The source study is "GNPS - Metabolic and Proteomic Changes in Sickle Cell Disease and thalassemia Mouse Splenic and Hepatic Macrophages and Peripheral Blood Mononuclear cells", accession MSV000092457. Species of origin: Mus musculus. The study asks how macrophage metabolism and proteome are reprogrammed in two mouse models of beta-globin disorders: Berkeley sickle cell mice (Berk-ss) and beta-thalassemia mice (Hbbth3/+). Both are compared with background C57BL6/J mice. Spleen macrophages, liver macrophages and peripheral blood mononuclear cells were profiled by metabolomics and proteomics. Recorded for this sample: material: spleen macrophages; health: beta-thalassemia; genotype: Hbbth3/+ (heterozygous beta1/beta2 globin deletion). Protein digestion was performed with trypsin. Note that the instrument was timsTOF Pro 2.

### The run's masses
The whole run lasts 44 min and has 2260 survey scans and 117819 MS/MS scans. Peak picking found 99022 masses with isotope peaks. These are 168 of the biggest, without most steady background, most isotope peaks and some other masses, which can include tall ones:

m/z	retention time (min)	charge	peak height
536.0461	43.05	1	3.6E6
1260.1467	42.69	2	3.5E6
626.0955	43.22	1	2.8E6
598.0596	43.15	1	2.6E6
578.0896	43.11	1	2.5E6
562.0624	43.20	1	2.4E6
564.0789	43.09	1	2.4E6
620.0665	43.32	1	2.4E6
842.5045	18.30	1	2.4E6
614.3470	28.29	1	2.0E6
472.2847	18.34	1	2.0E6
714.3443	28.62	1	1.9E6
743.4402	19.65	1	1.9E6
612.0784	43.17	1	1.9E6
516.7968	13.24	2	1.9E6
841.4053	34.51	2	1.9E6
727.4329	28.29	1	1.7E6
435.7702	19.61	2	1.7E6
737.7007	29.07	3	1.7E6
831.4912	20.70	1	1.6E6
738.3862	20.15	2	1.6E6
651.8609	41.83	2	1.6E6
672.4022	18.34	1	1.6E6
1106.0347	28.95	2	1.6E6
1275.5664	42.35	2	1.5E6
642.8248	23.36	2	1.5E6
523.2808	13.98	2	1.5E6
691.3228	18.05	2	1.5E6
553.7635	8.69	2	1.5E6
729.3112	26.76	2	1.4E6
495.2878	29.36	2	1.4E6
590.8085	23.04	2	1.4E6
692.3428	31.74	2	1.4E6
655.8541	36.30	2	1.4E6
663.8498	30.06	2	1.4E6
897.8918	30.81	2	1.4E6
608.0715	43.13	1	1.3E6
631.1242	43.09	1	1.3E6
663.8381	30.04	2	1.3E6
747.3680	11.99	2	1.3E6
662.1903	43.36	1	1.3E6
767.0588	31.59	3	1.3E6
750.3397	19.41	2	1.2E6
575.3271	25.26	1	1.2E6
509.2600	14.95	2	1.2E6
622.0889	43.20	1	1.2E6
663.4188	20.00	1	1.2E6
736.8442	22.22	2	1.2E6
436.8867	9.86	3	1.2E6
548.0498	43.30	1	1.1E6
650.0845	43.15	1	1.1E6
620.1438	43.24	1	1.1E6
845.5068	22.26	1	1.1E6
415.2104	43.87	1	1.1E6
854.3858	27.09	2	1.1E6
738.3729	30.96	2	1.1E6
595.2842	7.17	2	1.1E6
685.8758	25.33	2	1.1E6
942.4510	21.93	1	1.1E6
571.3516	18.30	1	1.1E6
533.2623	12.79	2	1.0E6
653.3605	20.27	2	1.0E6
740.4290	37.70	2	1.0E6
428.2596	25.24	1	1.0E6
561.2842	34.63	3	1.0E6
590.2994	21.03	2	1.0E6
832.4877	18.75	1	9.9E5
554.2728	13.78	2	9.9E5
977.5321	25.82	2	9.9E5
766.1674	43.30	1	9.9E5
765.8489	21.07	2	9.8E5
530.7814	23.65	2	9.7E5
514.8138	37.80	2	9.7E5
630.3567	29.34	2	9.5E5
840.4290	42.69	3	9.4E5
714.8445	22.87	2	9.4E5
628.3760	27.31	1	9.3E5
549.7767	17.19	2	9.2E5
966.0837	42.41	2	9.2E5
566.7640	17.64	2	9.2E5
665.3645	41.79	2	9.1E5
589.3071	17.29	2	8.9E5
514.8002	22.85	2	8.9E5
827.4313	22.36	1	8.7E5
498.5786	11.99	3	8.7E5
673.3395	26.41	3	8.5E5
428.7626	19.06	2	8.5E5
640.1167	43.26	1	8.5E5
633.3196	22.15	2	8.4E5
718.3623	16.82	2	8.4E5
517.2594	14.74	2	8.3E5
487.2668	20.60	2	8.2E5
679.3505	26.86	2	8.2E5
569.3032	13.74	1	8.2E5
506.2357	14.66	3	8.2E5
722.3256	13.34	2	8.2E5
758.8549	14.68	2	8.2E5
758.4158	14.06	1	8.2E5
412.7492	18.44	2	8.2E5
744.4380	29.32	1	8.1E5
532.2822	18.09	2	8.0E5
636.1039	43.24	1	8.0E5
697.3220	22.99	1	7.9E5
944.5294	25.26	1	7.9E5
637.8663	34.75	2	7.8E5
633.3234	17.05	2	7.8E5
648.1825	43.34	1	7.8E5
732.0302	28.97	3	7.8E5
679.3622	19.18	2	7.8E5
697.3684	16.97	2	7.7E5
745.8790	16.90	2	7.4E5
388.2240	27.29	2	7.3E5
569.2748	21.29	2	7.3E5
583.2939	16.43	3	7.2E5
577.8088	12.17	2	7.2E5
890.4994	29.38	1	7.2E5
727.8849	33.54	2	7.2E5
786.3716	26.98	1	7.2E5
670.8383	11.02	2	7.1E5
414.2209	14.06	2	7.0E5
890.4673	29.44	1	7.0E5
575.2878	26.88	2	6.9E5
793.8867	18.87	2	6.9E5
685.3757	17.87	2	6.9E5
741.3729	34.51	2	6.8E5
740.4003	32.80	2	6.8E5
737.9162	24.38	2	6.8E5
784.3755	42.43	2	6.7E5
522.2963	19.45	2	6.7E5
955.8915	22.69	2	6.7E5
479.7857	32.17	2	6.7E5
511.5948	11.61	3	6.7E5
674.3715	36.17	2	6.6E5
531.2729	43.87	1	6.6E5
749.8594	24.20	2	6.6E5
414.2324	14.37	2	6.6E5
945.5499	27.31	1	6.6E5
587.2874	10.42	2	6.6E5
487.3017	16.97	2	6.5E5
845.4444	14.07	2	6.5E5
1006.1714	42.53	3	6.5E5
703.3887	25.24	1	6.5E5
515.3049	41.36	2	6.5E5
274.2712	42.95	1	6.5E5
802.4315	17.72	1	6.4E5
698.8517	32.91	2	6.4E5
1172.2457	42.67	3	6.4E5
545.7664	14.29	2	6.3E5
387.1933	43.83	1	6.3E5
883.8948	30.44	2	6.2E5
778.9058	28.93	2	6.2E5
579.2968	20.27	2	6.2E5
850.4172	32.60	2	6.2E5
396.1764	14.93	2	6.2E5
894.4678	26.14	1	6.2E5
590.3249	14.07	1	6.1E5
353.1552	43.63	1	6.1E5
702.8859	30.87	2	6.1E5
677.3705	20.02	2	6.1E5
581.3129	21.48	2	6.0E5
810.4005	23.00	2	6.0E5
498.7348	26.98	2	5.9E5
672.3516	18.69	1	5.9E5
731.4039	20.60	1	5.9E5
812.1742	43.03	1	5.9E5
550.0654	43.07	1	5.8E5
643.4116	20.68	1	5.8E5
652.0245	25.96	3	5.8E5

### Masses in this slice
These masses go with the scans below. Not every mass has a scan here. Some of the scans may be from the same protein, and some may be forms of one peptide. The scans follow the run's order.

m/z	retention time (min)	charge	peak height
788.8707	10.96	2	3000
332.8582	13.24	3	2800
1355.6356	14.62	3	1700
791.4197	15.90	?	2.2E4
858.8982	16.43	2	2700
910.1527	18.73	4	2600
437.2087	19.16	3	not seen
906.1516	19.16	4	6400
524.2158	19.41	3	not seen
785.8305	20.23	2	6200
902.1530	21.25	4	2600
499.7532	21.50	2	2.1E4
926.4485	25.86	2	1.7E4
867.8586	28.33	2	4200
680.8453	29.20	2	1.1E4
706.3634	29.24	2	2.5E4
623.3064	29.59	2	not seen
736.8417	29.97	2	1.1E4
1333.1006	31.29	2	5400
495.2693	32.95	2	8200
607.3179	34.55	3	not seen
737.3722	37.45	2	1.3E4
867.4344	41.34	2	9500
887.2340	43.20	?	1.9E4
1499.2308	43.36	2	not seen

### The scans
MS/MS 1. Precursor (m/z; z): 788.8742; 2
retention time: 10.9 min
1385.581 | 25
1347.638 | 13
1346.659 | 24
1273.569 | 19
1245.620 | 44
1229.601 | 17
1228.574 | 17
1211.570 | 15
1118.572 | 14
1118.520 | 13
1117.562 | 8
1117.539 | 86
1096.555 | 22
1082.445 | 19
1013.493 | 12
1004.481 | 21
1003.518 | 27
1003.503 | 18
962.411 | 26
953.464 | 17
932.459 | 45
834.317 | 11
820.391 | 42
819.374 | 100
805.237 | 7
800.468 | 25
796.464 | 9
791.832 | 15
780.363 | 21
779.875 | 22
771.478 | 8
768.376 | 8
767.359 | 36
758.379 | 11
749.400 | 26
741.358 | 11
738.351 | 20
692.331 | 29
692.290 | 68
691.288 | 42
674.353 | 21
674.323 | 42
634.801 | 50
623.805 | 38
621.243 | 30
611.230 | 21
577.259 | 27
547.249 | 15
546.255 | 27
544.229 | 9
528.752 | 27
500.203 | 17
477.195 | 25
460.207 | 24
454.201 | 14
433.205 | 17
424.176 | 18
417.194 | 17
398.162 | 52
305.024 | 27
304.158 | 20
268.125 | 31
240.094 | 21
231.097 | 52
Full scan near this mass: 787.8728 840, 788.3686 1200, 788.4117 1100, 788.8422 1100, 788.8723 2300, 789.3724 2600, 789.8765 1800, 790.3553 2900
What each peak is: 304.16 [y2], 433.21 [y3], 691.29 [y5], 819.37 [y6], 932.46 [y7], 1003.50 [y8], 1117.54 [y9], 1245.62 [y10], 1346.66 [y11], 738.35 [y12^2], 231.10 [b2], 460.21 [b4], 758.38 [b7], 1273.57 [b11], 544.23 [y4-H2O], 1228.57 [y10-NH3], 1385.58 [b12-NH3], 779.88 [precursor-H2O^2], 780.36 [precursor-NH3^2]
Match: TETQNALKEEEER
Estimated confidence: 99%
Other contenders: n/a
From: Transcriptional regulator ATRX (Atrx, Q61687)

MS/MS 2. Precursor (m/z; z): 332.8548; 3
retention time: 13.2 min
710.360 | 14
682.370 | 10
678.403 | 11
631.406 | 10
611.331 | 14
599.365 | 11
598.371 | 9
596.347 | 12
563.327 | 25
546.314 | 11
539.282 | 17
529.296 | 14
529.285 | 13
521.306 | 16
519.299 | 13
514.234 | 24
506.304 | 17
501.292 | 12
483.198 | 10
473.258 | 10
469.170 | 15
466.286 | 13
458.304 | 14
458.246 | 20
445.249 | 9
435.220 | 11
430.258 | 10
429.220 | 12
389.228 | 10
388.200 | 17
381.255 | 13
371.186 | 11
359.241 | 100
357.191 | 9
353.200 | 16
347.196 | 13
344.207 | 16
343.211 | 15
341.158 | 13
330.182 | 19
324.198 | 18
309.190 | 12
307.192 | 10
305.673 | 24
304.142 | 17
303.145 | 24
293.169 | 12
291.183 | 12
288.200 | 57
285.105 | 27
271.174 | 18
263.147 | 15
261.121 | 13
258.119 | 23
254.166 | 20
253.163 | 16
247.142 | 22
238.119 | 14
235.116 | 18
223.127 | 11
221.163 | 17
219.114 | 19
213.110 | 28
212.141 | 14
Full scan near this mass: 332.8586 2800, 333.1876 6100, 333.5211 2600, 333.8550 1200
What each peak is: -
Match: no reliable match

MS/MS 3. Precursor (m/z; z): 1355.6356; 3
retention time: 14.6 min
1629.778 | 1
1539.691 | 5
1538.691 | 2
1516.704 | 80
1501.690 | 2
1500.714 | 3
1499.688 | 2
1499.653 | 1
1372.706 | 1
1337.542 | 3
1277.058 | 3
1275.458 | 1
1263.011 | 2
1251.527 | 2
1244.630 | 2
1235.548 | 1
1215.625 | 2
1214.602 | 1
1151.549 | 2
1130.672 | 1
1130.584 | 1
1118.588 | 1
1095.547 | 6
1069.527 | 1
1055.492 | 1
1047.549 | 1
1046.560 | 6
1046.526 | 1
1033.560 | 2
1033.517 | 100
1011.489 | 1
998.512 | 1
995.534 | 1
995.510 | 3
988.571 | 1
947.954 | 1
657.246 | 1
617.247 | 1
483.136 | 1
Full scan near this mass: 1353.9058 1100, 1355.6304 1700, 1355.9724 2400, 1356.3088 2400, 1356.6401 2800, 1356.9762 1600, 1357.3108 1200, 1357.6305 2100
What each peak is: -
Match: unassigned

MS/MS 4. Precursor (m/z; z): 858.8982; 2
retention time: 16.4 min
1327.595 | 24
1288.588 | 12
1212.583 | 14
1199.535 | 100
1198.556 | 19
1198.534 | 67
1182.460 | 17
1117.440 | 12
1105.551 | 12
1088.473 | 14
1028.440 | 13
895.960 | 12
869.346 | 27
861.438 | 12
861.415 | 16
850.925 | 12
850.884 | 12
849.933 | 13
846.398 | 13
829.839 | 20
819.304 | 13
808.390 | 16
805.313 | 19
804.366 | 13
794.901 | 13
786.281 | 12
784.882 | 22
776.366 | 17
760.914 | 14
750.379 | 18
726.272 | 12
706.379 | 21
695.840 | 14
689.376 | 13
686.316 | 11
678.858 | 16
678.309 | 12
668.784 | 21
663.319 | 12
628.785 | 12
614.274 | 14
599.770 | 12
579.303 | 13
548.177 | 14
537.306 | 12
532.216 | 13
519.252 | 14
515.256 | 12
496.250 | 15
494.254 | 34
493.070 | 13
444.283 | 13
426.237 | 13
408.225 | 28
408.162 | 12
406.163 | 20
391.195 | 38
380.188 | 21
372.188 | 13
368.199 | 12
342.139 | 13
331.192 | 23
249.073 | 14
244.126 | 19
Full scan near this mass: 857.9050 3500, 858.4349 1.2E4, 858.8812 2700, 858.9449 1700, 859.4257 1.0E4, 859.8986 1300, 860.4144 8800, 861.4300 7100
What each peak is: 331.19 [y3], 494.25 [y4], 1198.53 [y10], 599.77 [y10^2], 391.20 [b3], 519.25 [b4], 686.32 [b6-NH3]
Match: IYNQPSENYNYPSK
Estimated confidence: 90%
Other contenders: n/a
From: Transmembrane 6 superfamily member 1 (Tm6sf1, P58749)

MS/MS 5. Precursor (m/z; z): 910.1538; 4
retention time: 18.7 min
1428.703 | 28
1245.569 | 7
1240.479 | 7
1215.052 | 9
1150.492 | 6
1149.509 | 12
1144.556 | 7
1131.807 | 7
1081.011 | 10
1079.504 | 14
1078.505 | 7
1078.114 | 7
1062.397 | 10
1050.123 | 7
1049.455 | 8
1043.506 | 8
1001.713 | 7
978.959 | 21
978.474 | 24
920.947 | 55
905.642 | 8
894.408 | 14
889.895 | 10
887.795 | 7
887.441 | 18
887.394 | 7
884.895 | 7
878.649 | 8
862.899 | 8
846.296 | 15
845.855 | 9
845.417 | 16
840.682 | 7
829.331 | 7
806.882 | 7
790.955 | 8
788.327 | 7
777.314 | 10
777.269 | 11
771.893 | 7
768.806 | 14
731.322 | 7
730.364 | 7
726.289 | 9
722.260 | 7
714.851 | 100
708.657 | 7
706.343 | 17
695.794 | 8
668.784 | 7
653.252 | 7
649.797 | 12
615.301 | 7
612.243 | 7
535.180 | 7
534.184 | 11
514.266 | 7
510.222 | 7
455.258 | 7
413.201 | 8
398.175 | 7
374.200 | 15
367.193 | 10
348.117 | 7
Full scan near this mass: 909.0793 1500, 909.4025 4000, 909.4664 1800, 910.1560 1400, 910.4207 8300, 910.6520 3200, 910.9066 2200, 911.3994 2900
What each peak is: -
Match: no confident match

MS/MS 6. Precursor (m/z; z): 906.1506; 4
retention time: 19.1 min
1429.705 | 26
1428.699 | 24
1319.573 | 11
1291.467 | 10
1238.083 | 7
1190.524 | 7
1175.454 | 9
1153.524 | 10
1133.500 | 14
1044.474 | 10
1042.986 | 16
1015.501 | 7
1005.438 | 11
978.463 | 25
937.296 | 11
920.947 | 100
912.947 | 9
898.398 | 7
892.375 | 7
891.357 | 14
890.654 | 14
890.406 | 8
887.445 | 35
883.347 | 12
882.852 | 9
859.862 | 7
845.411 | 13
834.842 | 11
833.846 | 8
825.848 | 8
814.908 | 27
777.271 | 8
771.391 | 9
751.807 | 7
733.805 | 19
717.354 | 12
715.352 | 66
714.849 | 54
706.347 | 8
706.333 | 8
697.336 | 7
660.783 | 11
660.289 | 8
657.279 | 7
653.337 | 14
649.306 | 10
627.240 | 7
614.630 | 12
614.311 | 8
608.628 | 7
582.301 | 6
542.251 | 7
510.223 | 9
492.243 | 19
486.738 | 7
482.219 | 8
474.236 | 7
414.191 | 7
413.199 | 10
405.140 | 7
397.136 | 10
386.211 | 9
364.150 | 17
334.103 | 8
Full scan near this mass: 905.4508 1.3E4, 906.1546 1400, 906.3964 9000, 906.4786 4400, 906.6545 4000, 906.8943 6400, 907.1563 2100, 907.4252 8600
What each peak is: 582.30 [y5], 653.34 [y6], 887.45 [y8], 1015.50 [y9], 1428.70 [y13], 714.85 [y13^2], 771.39 [y14^2], 814.91 [y15^2], 920.95 [y17^2], 614.31 [y17^3], 978.46 [y18^2], 1042.99 [y19^2], 364.15 [b3], 492.24 [b4], 717.35 [b6], 845.41 [b7], 1005.44 [b8], 1133.50 [b10], 1190.52 [b11], 1319.57 [b12], 660.29 [b12^2], 733.81 [b13^2], 833.85 [b15^2], 891.36 [b16^2], 706.33 [y13-NH3^2], 474.24 [b4-H2O], 882.85 [b16-NH3^2], 405.14 [int. AGEM[Oxidation]], 715.35 [y13^2 isotope], 883.35 [b16-NH3^2 isotope], 1429.71 [y13 isotope]
Match: DFTKPQQC[Carbamidomethyl]GAGEM[Oxidation]AEDPDSIPSTQQPHAAHNQL
Estimated confidence: 99%
Other contenders: n/a
From: Isoform 2 of Deoxynucleoside triphosphate triphosphohydrolase SAMHD1 (Samhd1, Q60710-2) (or a close relative)

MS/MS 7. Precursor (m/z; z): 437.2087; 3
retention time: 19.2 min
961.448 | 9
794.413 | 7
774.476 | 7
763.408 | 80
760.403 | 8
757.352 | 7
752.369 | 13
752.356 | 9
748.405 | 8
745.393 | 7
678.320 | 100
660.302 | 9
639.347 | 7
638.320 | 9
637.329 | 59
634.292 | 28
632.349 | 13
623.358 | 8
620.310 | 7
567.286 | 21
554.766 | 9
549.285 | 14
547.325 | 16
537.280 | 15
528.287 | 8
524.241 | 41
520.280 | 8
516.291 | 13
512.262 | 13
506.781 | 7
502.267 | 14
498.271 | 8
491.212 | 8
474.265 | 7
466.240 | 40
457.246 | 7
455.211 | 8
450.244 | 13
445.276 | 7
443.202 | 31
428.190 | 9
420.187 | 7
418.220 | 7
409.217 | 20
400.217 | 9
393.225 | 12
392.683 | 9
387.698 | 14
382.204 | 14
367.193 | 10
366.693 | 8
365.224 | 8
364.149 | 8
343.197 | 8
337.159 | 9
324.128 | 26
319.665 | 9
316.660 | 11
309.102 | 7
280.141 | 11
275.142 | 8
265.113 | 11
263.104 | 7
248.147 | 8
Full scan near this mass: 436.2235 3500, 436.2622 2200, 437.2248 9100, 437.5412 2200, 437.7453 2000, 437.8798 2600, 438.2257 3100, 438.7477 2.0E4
What each peak is: -
Match: no reliable match

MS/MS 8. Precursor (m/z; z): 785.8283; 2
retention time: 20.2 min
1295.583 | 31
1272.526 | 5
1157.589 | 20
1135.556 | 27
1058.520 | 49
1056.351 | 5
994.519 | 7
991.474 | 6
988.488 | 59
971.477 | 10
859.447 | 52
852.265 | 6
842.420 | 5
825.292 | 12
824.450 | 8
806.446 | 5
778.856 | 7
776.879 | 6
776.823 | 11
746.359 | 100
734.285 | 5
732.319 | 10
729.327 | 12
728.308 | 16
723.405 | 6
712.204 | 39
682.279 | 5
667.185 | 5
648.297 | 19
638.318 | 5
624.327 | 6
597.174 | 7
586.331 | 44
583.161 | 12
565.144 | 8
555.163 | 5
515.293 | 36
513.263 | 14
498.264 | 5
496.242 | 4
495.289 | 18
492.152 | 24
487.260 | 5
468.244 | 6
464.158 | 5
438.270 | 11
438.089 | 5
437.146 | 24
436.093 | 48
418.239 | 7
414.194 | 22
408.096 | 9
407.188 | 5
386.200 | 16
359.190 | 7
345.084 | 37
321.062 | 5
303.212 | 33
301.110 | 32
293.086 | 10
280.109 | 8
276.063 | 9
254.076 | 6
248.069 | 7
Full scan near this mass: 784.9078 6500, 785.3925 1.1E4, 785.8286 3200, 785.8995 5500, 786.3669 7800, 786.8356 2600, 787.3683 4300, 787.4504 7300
What each peak is: 303.21 [y2], 418.24 [y3], 515.29 [y4], 586.33 [y5], 746.36 [y6], 859.45 [y7], 988.49 [y8], 1135.56 [y9], 1295.58 [y10], 648.30 [y10^2], 728.31 [y11^2], 276.06 [b2], 436.09 [b3], 583.16 [b4], 712.20 [b5], 825.29 [b6], 1056.35 [b8], 498.26 [y4-NH3], 729.33 [y6-NH3], 842.42 [y7-NH3], 971.48 [y8-NH3], 565.14 [b4-H2O], 248.07 [a2], 408.10 [a3], 555.16 [a4], 776.82 [precursor-H2O^2], 437.15 [int. C[Carbamidomethyl]FE], 597.17 [int. C[Carbamidomethyl]C[Carbamidomethyl]FE]
Match: DC[Carbamidomethyl]C[Carbamidomethyl]FEIC[Carbamidomethyl]APDKR
Estimated confidence: 99%
Other contenders: n/a
From: Src kinase-associated phosphoprotein 2 (Skap2, Q3UND0)

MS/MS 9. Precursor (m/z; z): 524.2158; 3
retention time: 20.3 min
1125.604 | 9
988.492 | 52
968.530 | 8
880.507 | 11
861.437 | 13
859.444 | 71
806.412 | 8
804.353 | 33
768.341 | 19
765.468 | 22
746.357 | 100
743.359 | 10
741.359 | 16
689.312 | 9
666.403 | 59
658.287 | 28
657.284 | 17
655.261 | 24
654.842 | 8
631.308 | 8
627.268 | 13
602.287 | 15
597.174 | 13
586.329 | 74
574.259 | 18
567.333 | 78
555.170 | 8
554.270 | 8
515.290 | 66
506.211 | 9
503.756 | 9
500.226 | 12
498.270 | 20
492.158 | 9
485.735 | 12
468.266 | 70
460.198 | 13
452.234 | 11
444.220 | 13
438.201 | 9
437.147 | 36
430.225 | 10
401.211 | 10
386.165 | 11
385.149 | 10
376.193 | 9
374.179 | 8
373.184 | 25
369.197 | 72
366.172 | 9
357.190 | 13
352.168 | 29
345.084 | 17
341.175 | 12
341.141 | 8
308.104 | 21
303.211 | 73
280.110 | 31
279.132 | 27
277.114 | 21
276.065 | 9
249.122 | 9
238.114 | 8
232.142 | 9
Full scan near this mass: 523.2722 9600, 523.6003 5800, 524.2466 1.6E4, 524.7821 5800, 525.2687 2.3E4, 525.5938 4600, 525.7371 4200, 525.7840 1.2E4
Same neutral mass as scan 8, at another charge and at about the same time. The peaks in common include that scan's b2, y2, y4, y5, y6, y7 and y8.
What each peak is: 303.21 [y2], 515.29 [y4], 586.33 [y5], 746.36 [y6], 859.44 [y7], 430.23 [y7^2], 988.49 [y8], 276.07 [b2], 401.21 [y3-NH3], 498.27 [y4-NH3], 485.74 [y8-H2O^2], 437.15 [int. C[Carbamidomethyl]FE], 597.17 [int. C[Carbamidomethyl]C[Carbamidomethyl]FE]
Match: DC[Carbamidomethyl]C[Carbamidomethyl]FEIC[Carbamidomethyl]APDKR
Estimated confidence: 99%
Other contenders: n/a
From: Src kinase-associated phosphoprotein 2 (Skap2, Q3UND0)
Apparently also in the isolation window: FPQASASDVVVVHGR (3+, m/z 523.61): 232.14 [y2], 369.20 [y3], 373.18 [b3], 444.22 [b4], 468.27 [y4], 567.33 [y5], 602.29 [b6], 666.40 [y6], 765.47 [y7], 804.35 [b8], 1125.60 [y11]

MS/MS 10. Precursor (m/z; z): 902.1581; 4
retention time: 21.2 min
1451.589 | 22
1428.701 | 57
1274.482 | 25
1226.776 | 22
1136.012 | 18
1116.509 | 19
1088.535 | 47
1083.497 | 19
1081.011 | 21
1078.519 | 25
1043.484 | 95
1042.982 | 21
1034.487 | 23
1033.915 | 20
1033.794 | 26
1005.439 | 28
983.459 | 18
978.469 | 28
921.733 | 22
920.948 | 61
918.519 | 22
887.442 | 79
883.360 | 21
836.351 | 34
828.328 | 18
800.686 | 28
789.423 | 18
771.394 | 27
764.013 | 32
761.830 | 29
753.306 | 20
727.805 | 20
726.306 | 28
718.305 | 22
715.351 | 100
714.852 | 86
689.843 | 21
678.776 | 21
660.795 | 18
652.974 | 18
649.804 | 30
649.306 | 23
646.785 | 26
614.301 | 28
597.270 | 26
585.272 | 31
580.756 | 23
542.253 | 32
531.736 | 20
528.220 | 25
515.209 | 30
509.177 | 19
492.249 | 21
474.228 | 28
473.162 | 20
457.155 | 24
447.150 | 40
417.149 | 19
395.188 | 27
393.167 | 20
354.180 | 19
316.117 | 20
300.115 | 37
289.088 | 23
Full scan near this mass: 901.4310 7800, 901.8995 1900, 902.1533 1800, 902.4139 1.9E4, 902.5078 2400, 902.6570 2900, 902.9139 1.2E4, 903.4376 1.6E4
Compared with scan 6, this peptide measures about 15.97 Da lighter. The peaks in common include scan 6's y8, y13, y13^2, y14^2, y17^2, y17^3, y18^2 and y19^2. Moved by the same mass, divided by the ion's charge: that scan's b16^2 to 883.36.
What each peak is: 887.44 [y8], 1428.70 [y13], 714.85 [y13^2], 771.39 [y14^2], 920.95 [y17^2], 614.30 [y17^3], 978.47 [y18^2], 1042.98 [y19^2], 492.25 [b4], 1005.44 [b8], 531.74 [b9^2], 883.36 [b16^2], 457.16 [int. EDPD], 542.25 [int. PSTQQ], 715.35 [y13^2 isotope]
Match: DFTKPQQC[Carbamidomethyl]GAGEMAEDPDSIPSTQQPHAAHNQL
Estimated confidence: 90%
Other contenders: n/a
From: Isoform 2 of Deoxynucleoside triphosphate triphosphohydrolase SAMHD1 (Samhd1, Q60710-2) (or a close relative)

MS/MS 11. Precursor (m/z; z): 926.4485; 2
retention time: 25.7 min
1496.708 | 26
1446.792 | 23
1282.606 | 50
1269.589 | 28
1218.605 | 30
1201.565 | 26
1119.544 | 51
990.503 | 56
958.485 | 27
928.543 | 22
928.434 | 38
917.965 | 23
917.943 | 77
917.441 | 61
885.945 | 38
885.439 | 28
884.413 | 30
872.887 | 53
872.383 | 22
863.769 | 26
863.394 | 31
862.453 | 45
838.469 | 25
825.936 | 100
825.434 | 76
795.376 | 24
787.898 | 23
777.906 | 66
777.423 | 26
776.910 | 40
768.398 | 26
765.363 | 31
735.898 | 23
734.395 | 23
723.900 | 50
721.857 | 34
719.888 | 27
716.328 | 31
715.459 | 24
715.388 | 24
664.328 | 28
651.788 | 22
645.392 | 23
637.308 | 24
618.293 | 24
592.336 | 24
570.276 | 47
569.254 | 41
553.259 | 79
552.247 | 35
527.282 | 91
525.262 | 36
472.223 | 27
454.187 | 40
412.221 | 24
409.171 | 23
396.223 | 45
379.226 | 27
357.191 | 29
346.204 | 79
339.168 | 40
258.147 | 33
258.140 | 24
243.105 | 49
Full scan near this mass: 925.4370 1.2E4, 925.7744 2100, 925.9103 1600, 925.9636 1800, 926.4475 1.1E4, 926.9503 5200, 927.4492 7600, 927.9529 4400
What each peak is: 346.20 [y3], 734.40 [y7], 862.45 [y8], 990.50 [y9], 1119.54 [y10], 1282.61 [y11], 1496.71 [y13], 243.11 [b2], 258.15 [y2-NH3], 618.29 [y6-NH3], 1218.61 [y11-CH4SO], 339.17 [b3-NH3], 454.19 [b4-NH3], 553.26 [b5-NH3], 716.33 [b6-NH3], 917.44 [precursor-H2O^2], 917.94 [precursor-NH3^2]
Match: QNLDVYEQQVM[Oxidation]AAAQK
Estimated confidence: 99%
Other contenders: n/a
From: Biotinidase (Btd, Q8CIF4)

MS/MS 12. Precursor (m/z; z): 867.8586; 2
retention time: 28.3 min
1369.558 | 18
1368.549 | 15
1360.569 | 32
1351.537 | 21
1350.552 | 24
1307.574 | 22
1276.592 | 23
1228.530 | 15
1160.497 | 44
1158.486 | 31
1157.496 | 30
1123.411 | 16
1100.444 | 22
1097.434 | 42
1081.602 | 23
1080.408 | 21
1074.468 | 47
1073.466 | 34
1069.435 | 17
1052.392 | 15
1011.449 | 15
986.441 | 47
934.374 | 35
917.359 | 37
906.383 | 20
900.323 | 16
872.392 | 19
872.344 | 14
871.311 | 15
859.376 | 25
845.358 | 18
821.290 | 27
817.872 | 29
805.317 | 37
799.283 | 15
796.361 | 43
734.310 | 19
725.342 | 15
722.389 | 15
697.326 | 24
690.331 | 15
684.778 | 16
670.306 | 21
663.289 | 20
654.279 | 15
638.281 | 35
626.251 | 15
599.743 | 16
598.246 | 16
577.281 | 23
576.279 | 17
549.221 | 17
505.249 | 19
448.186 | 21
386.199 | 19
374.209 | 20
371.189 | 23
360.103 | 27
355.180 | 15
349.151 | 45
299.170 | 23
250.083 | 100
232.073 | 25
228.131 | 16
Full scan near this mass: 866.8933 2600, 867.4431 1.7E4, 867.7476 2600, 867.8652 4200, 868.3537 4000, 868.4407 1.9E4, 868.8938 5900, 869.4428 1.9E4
What each peak is: 250.08 [y2], 349.15 [y3], 638.28 [y6], 228.13 [b2], 299.17 [b3], 386.20 [b4], 821.29 [b7], 934.37 [b8], 1097.43 [b9], 232.07 [y2-H2O], 1011.45 [y9-H2O], 917.36 [b8-NH3], 1080.41 [b9-NH3], 1368.55 [b12-H2O], 1369.56 [b12-NH3], 1069.44 [a9], 448.19 [int. STVC[Carbamidomethyl]]
Match: NLASC[Carbamidomethyl]C[Carbamidomethyl]DLYTSTVC[Carbamidomethyl]A
Estimated confidence: 99%
Other contenders: n/a
From: Sodium/nucleoside cotransporter 2 (Slc28a2, O88627)

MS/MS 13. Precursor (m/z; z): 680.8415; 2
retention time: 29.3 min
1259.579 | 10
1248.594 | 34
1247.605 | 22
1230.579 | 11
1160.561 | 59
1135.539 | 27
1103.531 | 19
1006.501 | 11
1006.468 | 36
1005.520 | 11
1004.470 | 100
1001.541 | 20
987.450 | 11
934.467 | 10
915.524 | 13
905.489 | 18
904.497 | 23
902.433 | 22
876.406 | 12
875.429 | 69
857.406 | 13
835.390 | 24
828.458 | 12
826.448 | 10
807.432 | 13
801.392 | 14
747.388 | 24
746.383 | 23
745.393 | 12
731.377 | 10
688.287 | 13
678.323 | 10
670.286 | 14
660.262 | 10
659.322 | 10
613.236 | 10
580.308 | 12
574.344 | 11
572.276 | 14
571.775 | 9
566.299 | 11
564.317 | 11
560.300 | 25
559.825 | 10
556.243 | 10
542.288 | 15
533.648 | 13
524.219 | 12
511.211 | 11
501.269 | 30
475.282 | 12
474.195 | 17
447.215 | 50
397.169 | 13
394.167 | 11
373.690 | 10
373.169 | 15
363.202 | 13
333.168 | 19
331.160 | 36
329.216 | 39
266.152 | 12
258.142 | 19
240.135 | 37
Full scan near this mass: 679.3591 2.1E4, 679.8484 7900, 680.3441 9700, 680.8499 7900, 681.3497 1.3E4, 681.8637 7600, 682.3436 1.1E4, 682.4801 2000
What each peak is: 447.22 [y4], 560.30 [y5], 746.38 [y6], 373.69 [y6^2], 875.43 [y7], 1004.47 [y8], 1103.53 [y9], 1160.56 [y10], 1247.61 [y11], 258.14 [b3], 801.39 [b7], 542.29 [y5-H2O], 857.41 [y7-H2O], 987.45 [y8-NH3], 571.78 [y10-H2O^2], 572.28 [y10-NH3^2], 1230.58 [y11-NH3], 240.14 [b3-H2O], 373.17 [int. SGVE]
Match: LSGVEEWINGEK
Estimated confidence: 99%
Other contenders: n/a
From: Sodium/nucleoside cotransporter 2 (Slc28a2, O88627)

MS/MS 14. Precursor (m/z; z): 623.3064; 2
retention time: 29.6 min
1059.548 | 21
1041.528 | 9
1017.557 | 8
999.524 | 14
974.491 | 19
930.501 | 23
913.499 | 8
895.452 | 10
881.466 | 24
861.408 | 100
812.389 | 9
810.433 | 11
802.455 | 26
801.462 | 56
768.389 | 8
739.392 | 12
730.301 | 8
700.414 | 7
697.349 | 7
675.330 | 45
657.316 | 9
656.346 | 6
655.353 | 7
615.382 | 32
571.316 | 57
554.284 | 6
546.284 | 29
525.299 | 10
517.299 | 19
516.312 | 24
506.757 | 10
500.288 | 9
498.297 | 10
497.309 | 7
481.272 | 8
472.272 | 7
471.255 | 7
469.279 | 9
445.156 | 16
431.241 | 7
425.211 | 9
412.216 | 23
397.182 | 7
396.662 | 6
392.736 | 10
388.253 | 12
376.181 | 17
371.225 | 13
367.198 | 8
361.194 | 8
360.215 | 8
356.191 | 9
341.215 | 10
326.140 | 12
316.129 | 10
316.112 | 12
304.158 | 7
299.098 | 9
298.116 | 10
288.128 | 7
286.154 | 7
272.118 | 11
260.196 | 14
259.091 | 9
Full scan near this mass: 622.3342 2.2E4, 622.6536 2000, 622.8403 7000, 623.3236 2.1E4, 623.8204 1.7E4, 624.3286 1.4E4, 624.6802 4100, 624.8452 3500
What each peak is: 260.20 [y2], 388.25 [y3], 516.31 [y4], 615.38 [y5], 801.46 [y6], 930.50 [y7], 1059.55 [y8], 316.11 [b3], 445.16 [b4], 730.30 [b6], 371.23 [y3-NH3], 1041.53 [y8-H2O], 356.19 [int. VQQ]
Match: DAEEWVQQLK
Estimated confidence: 99%
Other contenders: n/a
From: Src kinase-associated phosphoprotein 2 (Skap2, Q3UND0)

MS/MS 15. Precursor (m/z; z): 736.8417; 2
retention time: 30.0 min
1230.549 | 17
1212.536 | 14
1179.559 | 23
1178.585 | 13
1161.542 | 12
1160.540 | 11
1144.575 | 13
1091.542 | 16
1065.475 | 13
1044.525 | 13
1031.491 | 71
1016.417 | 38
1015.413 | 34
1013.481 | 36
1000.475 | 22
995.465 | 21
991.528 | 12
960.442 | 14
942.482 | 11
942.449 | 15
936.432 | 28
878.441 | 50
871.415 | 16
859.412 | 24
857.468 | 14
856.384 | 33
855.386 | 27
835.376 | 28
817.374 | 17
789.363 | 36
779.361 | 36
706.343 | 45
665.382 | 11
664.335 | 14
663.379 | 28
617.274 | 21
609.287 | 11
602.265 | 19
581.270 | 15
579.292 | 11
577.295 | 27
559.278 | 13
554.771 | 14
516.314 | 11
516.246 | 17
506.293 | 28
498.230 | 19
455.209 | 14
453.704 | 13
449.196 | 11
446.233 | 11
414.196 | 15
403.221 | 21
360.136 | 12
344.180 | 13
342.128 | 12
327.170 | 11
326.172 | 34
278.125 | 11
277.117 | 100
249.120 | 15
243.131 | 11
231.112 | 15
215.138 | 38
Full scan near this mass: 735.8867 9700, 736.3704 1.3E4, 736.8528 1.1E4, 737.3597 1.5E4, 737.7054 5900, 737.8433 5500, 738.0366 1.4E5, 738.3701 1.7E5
What each peak is: 871.42 [y7], 1000.48 [y8], 1230.55 [y10], 243.13 [b2], 344.18 [b3], 602.27 [b5], 859.41 [b7], 960.44 [b8], 1031.49 [b9], 516.25 [b9^2], 277.12 [y2-H2O], 1212.54 [y10-H2O], 326.17 [b3-H2O], 455.21 [b4-H2O], 942.45 [b8-H2O], 1013.48 [b9-H2O], 1160.54 [b10-H2O], 1161.54 [b10-NH3], 581.27 [b10-NH3^2], 215.14 [a2], 342.13 [int. TEE-H2O], 360.14 [int. TEE]
Match: ELTEEKETAFEF
Estimated confidence: 99%
Other contenders: n/a
From: Malate dehydrogenase, cytoplasmic (Mdh1, P14152)

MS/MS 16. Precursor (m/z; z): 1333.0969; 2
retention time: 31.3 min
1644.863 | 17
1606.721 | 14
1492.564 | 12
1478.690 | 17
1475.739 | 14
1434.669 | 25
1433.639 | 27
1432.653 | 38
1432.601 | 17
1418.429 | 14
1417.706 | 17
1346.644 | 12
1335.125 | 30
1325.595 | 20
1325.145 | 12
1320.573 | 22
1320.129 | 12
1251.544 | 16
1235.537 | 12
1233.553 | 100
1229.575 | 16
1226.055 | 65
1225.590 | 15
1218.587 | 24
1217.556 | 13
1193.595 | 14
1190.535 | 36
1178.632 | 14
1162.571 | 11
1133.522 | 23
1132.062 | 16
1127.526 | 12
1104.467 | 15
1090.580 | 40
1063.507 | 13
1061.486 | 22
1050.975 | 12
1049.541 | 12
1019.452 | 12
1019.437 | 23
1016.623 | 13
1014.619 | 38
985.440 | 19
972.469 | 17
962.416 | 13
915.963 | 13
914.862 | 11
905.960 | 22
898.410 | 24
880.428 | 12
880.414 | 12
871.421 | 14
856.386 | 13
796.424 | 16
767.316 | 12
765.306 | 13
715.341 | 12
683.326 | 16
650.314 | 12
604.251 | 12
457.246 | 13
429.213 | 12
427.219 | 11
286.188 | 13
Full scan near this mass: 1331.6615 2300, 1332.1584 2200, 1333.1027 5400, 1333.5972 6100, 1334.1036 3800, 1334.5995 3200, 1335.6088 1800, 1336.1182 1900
What each peak is: 1233.55 [y11], 1346.64 [y12], 898.41 [b8], 1061.49 [b9], 1190.54 [b10], 1432.65 [b12], 767.32 [b7-H2O], 880.41 [b8-H2O], 683.33 [int. PIDDEI]
Match: SQPIDDEIYEELPEEEEDTASVK
Estimated confidence: 60%
Other contenders: n/a
From: Src kinase-associated phosphoprotein 2 (Skap2, Q3UND0), if the peptide is right

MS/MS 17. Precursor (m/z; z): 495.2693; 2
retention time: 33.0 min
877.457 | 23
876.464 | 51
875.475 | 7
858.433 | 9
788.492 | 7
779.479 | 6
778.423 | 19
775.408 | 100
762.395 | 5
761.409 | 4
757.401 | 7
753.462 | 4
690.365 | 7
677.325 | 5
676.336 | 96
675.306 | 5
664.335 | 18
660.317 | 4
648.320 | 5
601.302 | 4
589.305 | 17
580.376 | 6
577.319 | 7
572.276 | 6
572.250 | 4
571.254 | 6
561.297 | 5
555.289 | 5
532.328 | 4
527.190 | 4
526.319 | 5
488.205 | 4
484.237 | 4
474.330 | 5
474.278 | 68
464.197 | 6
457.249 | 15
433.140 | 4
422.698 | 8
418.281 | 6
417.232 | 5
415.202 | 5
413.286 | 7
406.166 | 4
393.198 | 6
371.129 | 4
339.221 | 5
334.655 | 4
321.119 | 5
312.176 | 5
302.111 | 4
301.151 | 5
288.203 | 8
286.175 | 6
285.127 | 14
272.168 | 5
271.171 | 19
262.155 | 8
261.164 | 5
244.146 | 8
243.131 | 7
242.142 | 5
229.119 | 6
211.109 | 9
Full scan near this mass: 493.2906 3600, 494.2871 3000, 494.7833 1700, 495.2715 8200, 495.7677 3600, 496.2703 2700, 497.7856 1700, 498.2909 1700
What each peak is: 288.20 [y2], 474.28 [y3], 589.31 [y4], 676.34 [y5], 775.41 [y6], 876.46 [y7], 271.17 [y2-NH3], 457.25 [y3-NH3], 572.28 [y4-NH3], 757.40 [y6-H2O], 858.43 [y7-H2O], 302.11 [int. DW]
Match: LTVSDWLR
Estimated confidence: 99%
Other contenders: n/a
From: CDGSH iron-sulfur domain-containing protein 2 (Cisd2, Q9CQB5)

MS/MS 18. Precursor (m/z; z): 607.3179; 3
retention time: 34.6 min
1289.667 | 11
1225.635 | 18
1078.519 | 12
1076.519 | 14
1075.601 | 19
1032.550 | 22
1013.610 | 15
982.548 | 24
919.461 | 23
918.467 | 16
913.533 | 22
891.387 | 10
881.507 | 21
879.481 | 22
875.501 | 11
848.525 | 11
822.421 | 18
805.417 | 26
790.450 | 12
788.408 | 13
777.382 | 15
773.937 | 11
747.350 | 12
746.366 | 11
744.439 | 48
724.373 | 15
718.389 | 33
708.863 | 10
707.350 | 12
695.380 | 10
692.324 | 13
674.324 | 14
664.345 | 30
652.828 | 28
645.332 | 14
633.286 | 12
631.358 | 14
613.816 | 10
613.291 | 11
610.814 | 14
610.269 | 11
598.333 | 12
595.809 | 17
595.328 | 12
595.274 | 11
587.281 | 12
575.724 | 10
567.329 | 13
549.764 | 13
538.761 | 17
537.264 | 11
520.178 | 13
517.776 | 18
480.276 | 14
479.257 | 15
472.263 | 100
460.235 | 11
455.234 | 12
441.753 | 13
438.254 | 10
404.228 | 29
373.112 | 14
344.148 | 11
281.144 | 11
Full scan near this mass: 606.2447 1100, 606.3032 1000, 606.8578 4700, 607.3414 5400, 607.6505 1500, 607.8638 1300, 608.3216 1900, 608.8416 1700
What each peak is: 404.23 [y3], 631.36 [y5], 744.44 [y6], 881.51 [y7], 982.55 [y8], 1225.64 [y10], 718.39 [y12^2], 595.33 [b5], 724.37 [b6], 1076.52 [b9], 538.76 [b9^2], 708.86 [b12^2], 707.35 [b6-NH3], 567.33 [a5]
Match: C[Pyro-carbamidomethyl]LKPLENTHLNLWAK
Estimated confidence: 70%
Other contenders: n/a
From: Sodium/nucleoside cotransporter 2 (Slc28a2, O88627), if the peptide is right

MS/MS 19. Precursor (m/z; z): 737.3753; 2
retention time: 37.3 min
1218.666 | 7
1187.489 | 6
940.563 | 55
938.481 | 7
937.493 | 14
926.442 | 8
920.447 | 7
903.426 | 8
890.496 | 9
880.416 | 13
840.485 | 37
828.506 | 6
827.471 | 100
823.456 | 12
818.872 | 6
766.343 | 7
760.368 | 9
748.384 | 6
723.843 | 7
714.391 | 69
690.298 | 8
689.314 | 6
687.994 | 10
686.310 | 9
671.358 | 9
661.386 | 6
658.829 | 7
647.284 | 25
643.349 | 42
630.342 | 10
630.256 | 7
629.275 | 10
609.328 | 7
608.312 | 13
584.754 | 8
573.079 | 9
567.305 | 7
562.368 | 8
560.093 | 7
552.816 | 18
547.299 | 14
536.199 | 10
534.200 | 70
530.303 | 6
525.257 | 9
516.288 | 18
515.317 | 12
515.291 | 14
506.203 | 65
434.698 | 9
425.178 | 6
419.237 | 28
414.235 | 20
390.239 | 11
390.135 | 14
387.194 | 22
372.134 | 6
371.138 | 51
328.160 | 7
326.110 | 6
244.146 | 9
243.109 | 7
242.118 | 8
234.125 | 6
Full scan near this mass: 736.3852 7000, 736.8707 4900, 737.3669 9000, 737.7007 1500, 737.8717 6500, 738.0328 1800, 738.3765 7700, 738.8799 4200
What each peak is: 387.19 [y3], 515.29 [y4], 643.35 [y5], 714.39 [y6], 827.47 [y7], 414.24 [y7^2], 940.56 [y8], 371.14 [b3], 534.20 [b4], 647.28 [b5], 760.37 [b6], 629.28 [b5-H2O], 630.26 [b5-NH3], 506.20 [a4], 390.24 [int. YIL]
Match: C[Carbamidomethyl]LN[Ammonia-loss]YILAQKPDR
Estimated confidence: 70%
Other contenders: n/a
From: Tumor necrosis factor receptor type 1-associated DEATH domain protein (Tradd, Q3U0V2), if the peptide is right

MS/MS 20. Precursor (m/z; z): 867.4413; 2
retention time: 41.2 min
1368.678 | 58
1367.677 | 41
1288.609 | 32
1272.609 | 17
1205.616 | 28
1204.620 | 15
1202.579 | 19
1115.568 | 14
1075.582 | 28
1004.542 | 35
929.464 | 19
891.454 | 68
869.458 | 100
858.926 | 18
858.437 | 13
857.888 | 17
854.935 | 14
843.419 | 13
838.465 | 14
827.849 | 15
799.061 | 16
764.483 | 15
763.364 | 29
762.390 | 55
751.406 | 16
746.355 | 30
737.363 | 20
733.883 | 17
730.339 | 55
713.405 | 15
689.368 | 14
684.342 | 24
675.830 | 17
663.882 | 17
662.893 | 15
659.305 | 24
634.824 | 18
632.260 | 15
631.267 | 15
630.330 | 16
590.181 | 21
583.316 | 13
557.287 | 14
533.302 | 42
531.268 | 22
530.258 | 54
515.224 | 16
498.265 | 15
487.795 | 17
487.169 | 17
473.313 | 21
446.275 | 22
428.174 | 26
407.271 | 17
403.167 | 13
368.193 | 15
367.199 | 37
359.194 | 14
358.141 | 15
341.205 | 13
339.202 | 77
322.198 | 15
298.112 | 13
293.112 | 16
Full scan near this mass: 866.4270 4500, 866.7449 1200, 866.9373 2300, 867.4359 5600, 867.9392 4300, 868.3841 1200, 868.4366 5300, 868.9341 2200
What each peak is: 446.28 [y3], 533.30 [y4], 763.36 [y6], 891.45 [y7], 1004.54 [y8], 1075.58 [y9], 1204.62 [y10], 1367.68 [y11], 684.34 [y11^2], 733.88 [y12^2], 762.39 [y13^2], 367.20 [b4], 530.26 [b5], 659.31 [b6], 730.34 [b7], 843.42 [b8], 1288.61 [b12], 630.33 [y5-H2O], 675.83 [y11-NH3^2], 339.20 [a4], 858.44 [precursor-H2O^2], 858.93 [precursor-NH3^2], 293.11 [int. YE], 1368.68 [y11 isotope]
Match: [Glu->pyro-Glu]-EVGVYEALKDDSWLK
Estimated confidence: 75%
Other contenders: n/a
From: Malate dehydrogenase, cytoplasmic (Mdh1, P14152), if the peptide is right

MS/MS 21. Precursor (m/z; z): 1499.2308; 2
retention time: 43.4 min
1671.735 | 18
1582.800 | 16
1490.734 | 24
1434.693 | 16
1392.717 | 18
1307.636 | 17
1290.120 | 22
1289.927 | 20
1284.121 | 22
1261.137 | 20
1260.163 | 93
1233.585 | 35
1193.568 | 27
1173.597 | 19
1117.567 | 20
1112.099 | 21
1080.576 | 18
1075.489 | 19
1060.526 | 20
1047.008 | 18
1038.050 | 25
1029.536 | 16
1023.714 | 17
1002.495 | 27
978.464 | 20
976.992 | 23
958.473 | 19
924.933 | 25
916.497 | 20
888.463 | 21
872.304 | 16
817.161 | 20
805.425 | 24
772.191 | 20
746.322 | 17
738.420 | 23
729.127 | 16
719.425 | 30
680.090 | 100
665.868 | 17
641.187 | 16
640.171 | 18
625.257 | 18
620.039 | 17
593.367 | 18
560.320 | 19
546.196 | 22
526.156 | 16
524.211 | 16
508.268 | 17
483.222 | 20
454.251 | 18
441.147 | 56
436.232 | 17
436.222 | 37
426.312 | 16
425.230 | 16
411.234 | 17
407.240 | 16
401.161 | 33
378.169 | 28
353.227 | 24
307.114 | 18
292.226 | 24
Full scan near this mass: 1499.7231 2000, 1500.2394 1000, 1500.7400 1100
What each peak is: -
Match: no peptide assigned

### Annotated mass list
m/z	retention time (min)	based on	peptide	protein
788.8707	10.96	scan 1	TETQNALKEEEER	Atrx
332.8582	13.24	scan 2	unassigned	-
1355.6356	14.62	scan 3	unassigned	-
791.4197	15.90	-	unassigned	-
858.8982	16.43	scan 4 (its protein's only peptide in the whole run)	IYNQPSENYNYPSK	Tm6sf1 (rests on one peptide)
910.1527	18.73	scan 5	unassigned	-
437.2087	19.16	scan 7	unassigned	-
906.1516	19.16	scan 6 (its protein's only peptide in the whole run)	DFTKPQQC[Carbamidomethyl]GAGEM[Oxidation]AEDPDSIPSTQQPHAAHNQL	Samhd1 (or a close relative) (rests on one peptide)
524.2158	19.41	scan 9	DC[Carbamidomethyl]C[Carbamidomethyl]FEIC[Carbamidomethyl]APDKR	Skap2
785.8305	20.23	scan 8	DC[Carbamidomethyl]C[Carbamidomethyl]FEIC[Carbamidomethyl]APDKR	Skap2
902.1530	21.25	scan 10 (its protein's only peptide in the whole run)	DFTKPQQC[Carbamidomethyl]GAGEMAEDPDSIPSTQQPHAAHNQL	Samhd1 (or a close relative) (rests on one peptide)
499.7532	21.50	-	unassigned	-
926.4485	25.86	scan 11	QNLDVYEQQVM[Oxidation]AAAQK	Btd
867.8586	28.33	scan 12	NLASC[Carbamidomethyl]C[Carbamidomethyl]DLYTSTVC[Carbamidomethyl]A	Slc28a2
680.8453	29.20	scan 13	LSGVEEWINGEK	Slc28a2
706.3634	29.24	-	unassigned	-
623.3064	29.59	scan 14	DAEEWVQQLK	Skap2
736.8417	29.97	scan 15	ELTEEKETAFEF	Mdh1
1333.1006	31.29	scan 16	SQPIDDEIYEELPEEEEDTASVK (uncertain)	Skap2, if the peptide is right
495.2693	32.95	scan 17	LTVSDWLR	Cisd2
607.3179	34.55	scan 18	C[Pyro-carbamidomethyl]LKPLENTHLNLWAK (uncertain)	Slc28a2, if the peptide is right
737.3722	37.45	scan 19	C[Carbamidomethyl]LN[Ammonia-loss]YILAQKPDR (uncertain)	Tradd, if the peptide is right
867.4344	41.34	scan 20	[Glu->pyro-Glu]-EVGVYEALKDDSWLK (uncertain)	Mdh1, if the peptide is right
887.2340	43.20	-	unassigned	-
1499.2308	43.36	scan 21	unassigned	-

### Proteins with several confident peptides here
- Scans 8, 9 and 14: 2 peptides of Src kinase-associated phosphoprotein 2 (Skap2, Q3UND0). These scans cover residues 184-195 and 206-215 of its 358 residues. Scan 16 may belong here too.
- Scans 12 and 13: 2 peptides of Sodium/nucleoside cotransporter 2 (Slc28a2, O88627). These scans cover residues 509-520 and 646-660 of its 660 residues. Scan 18 may belong here too.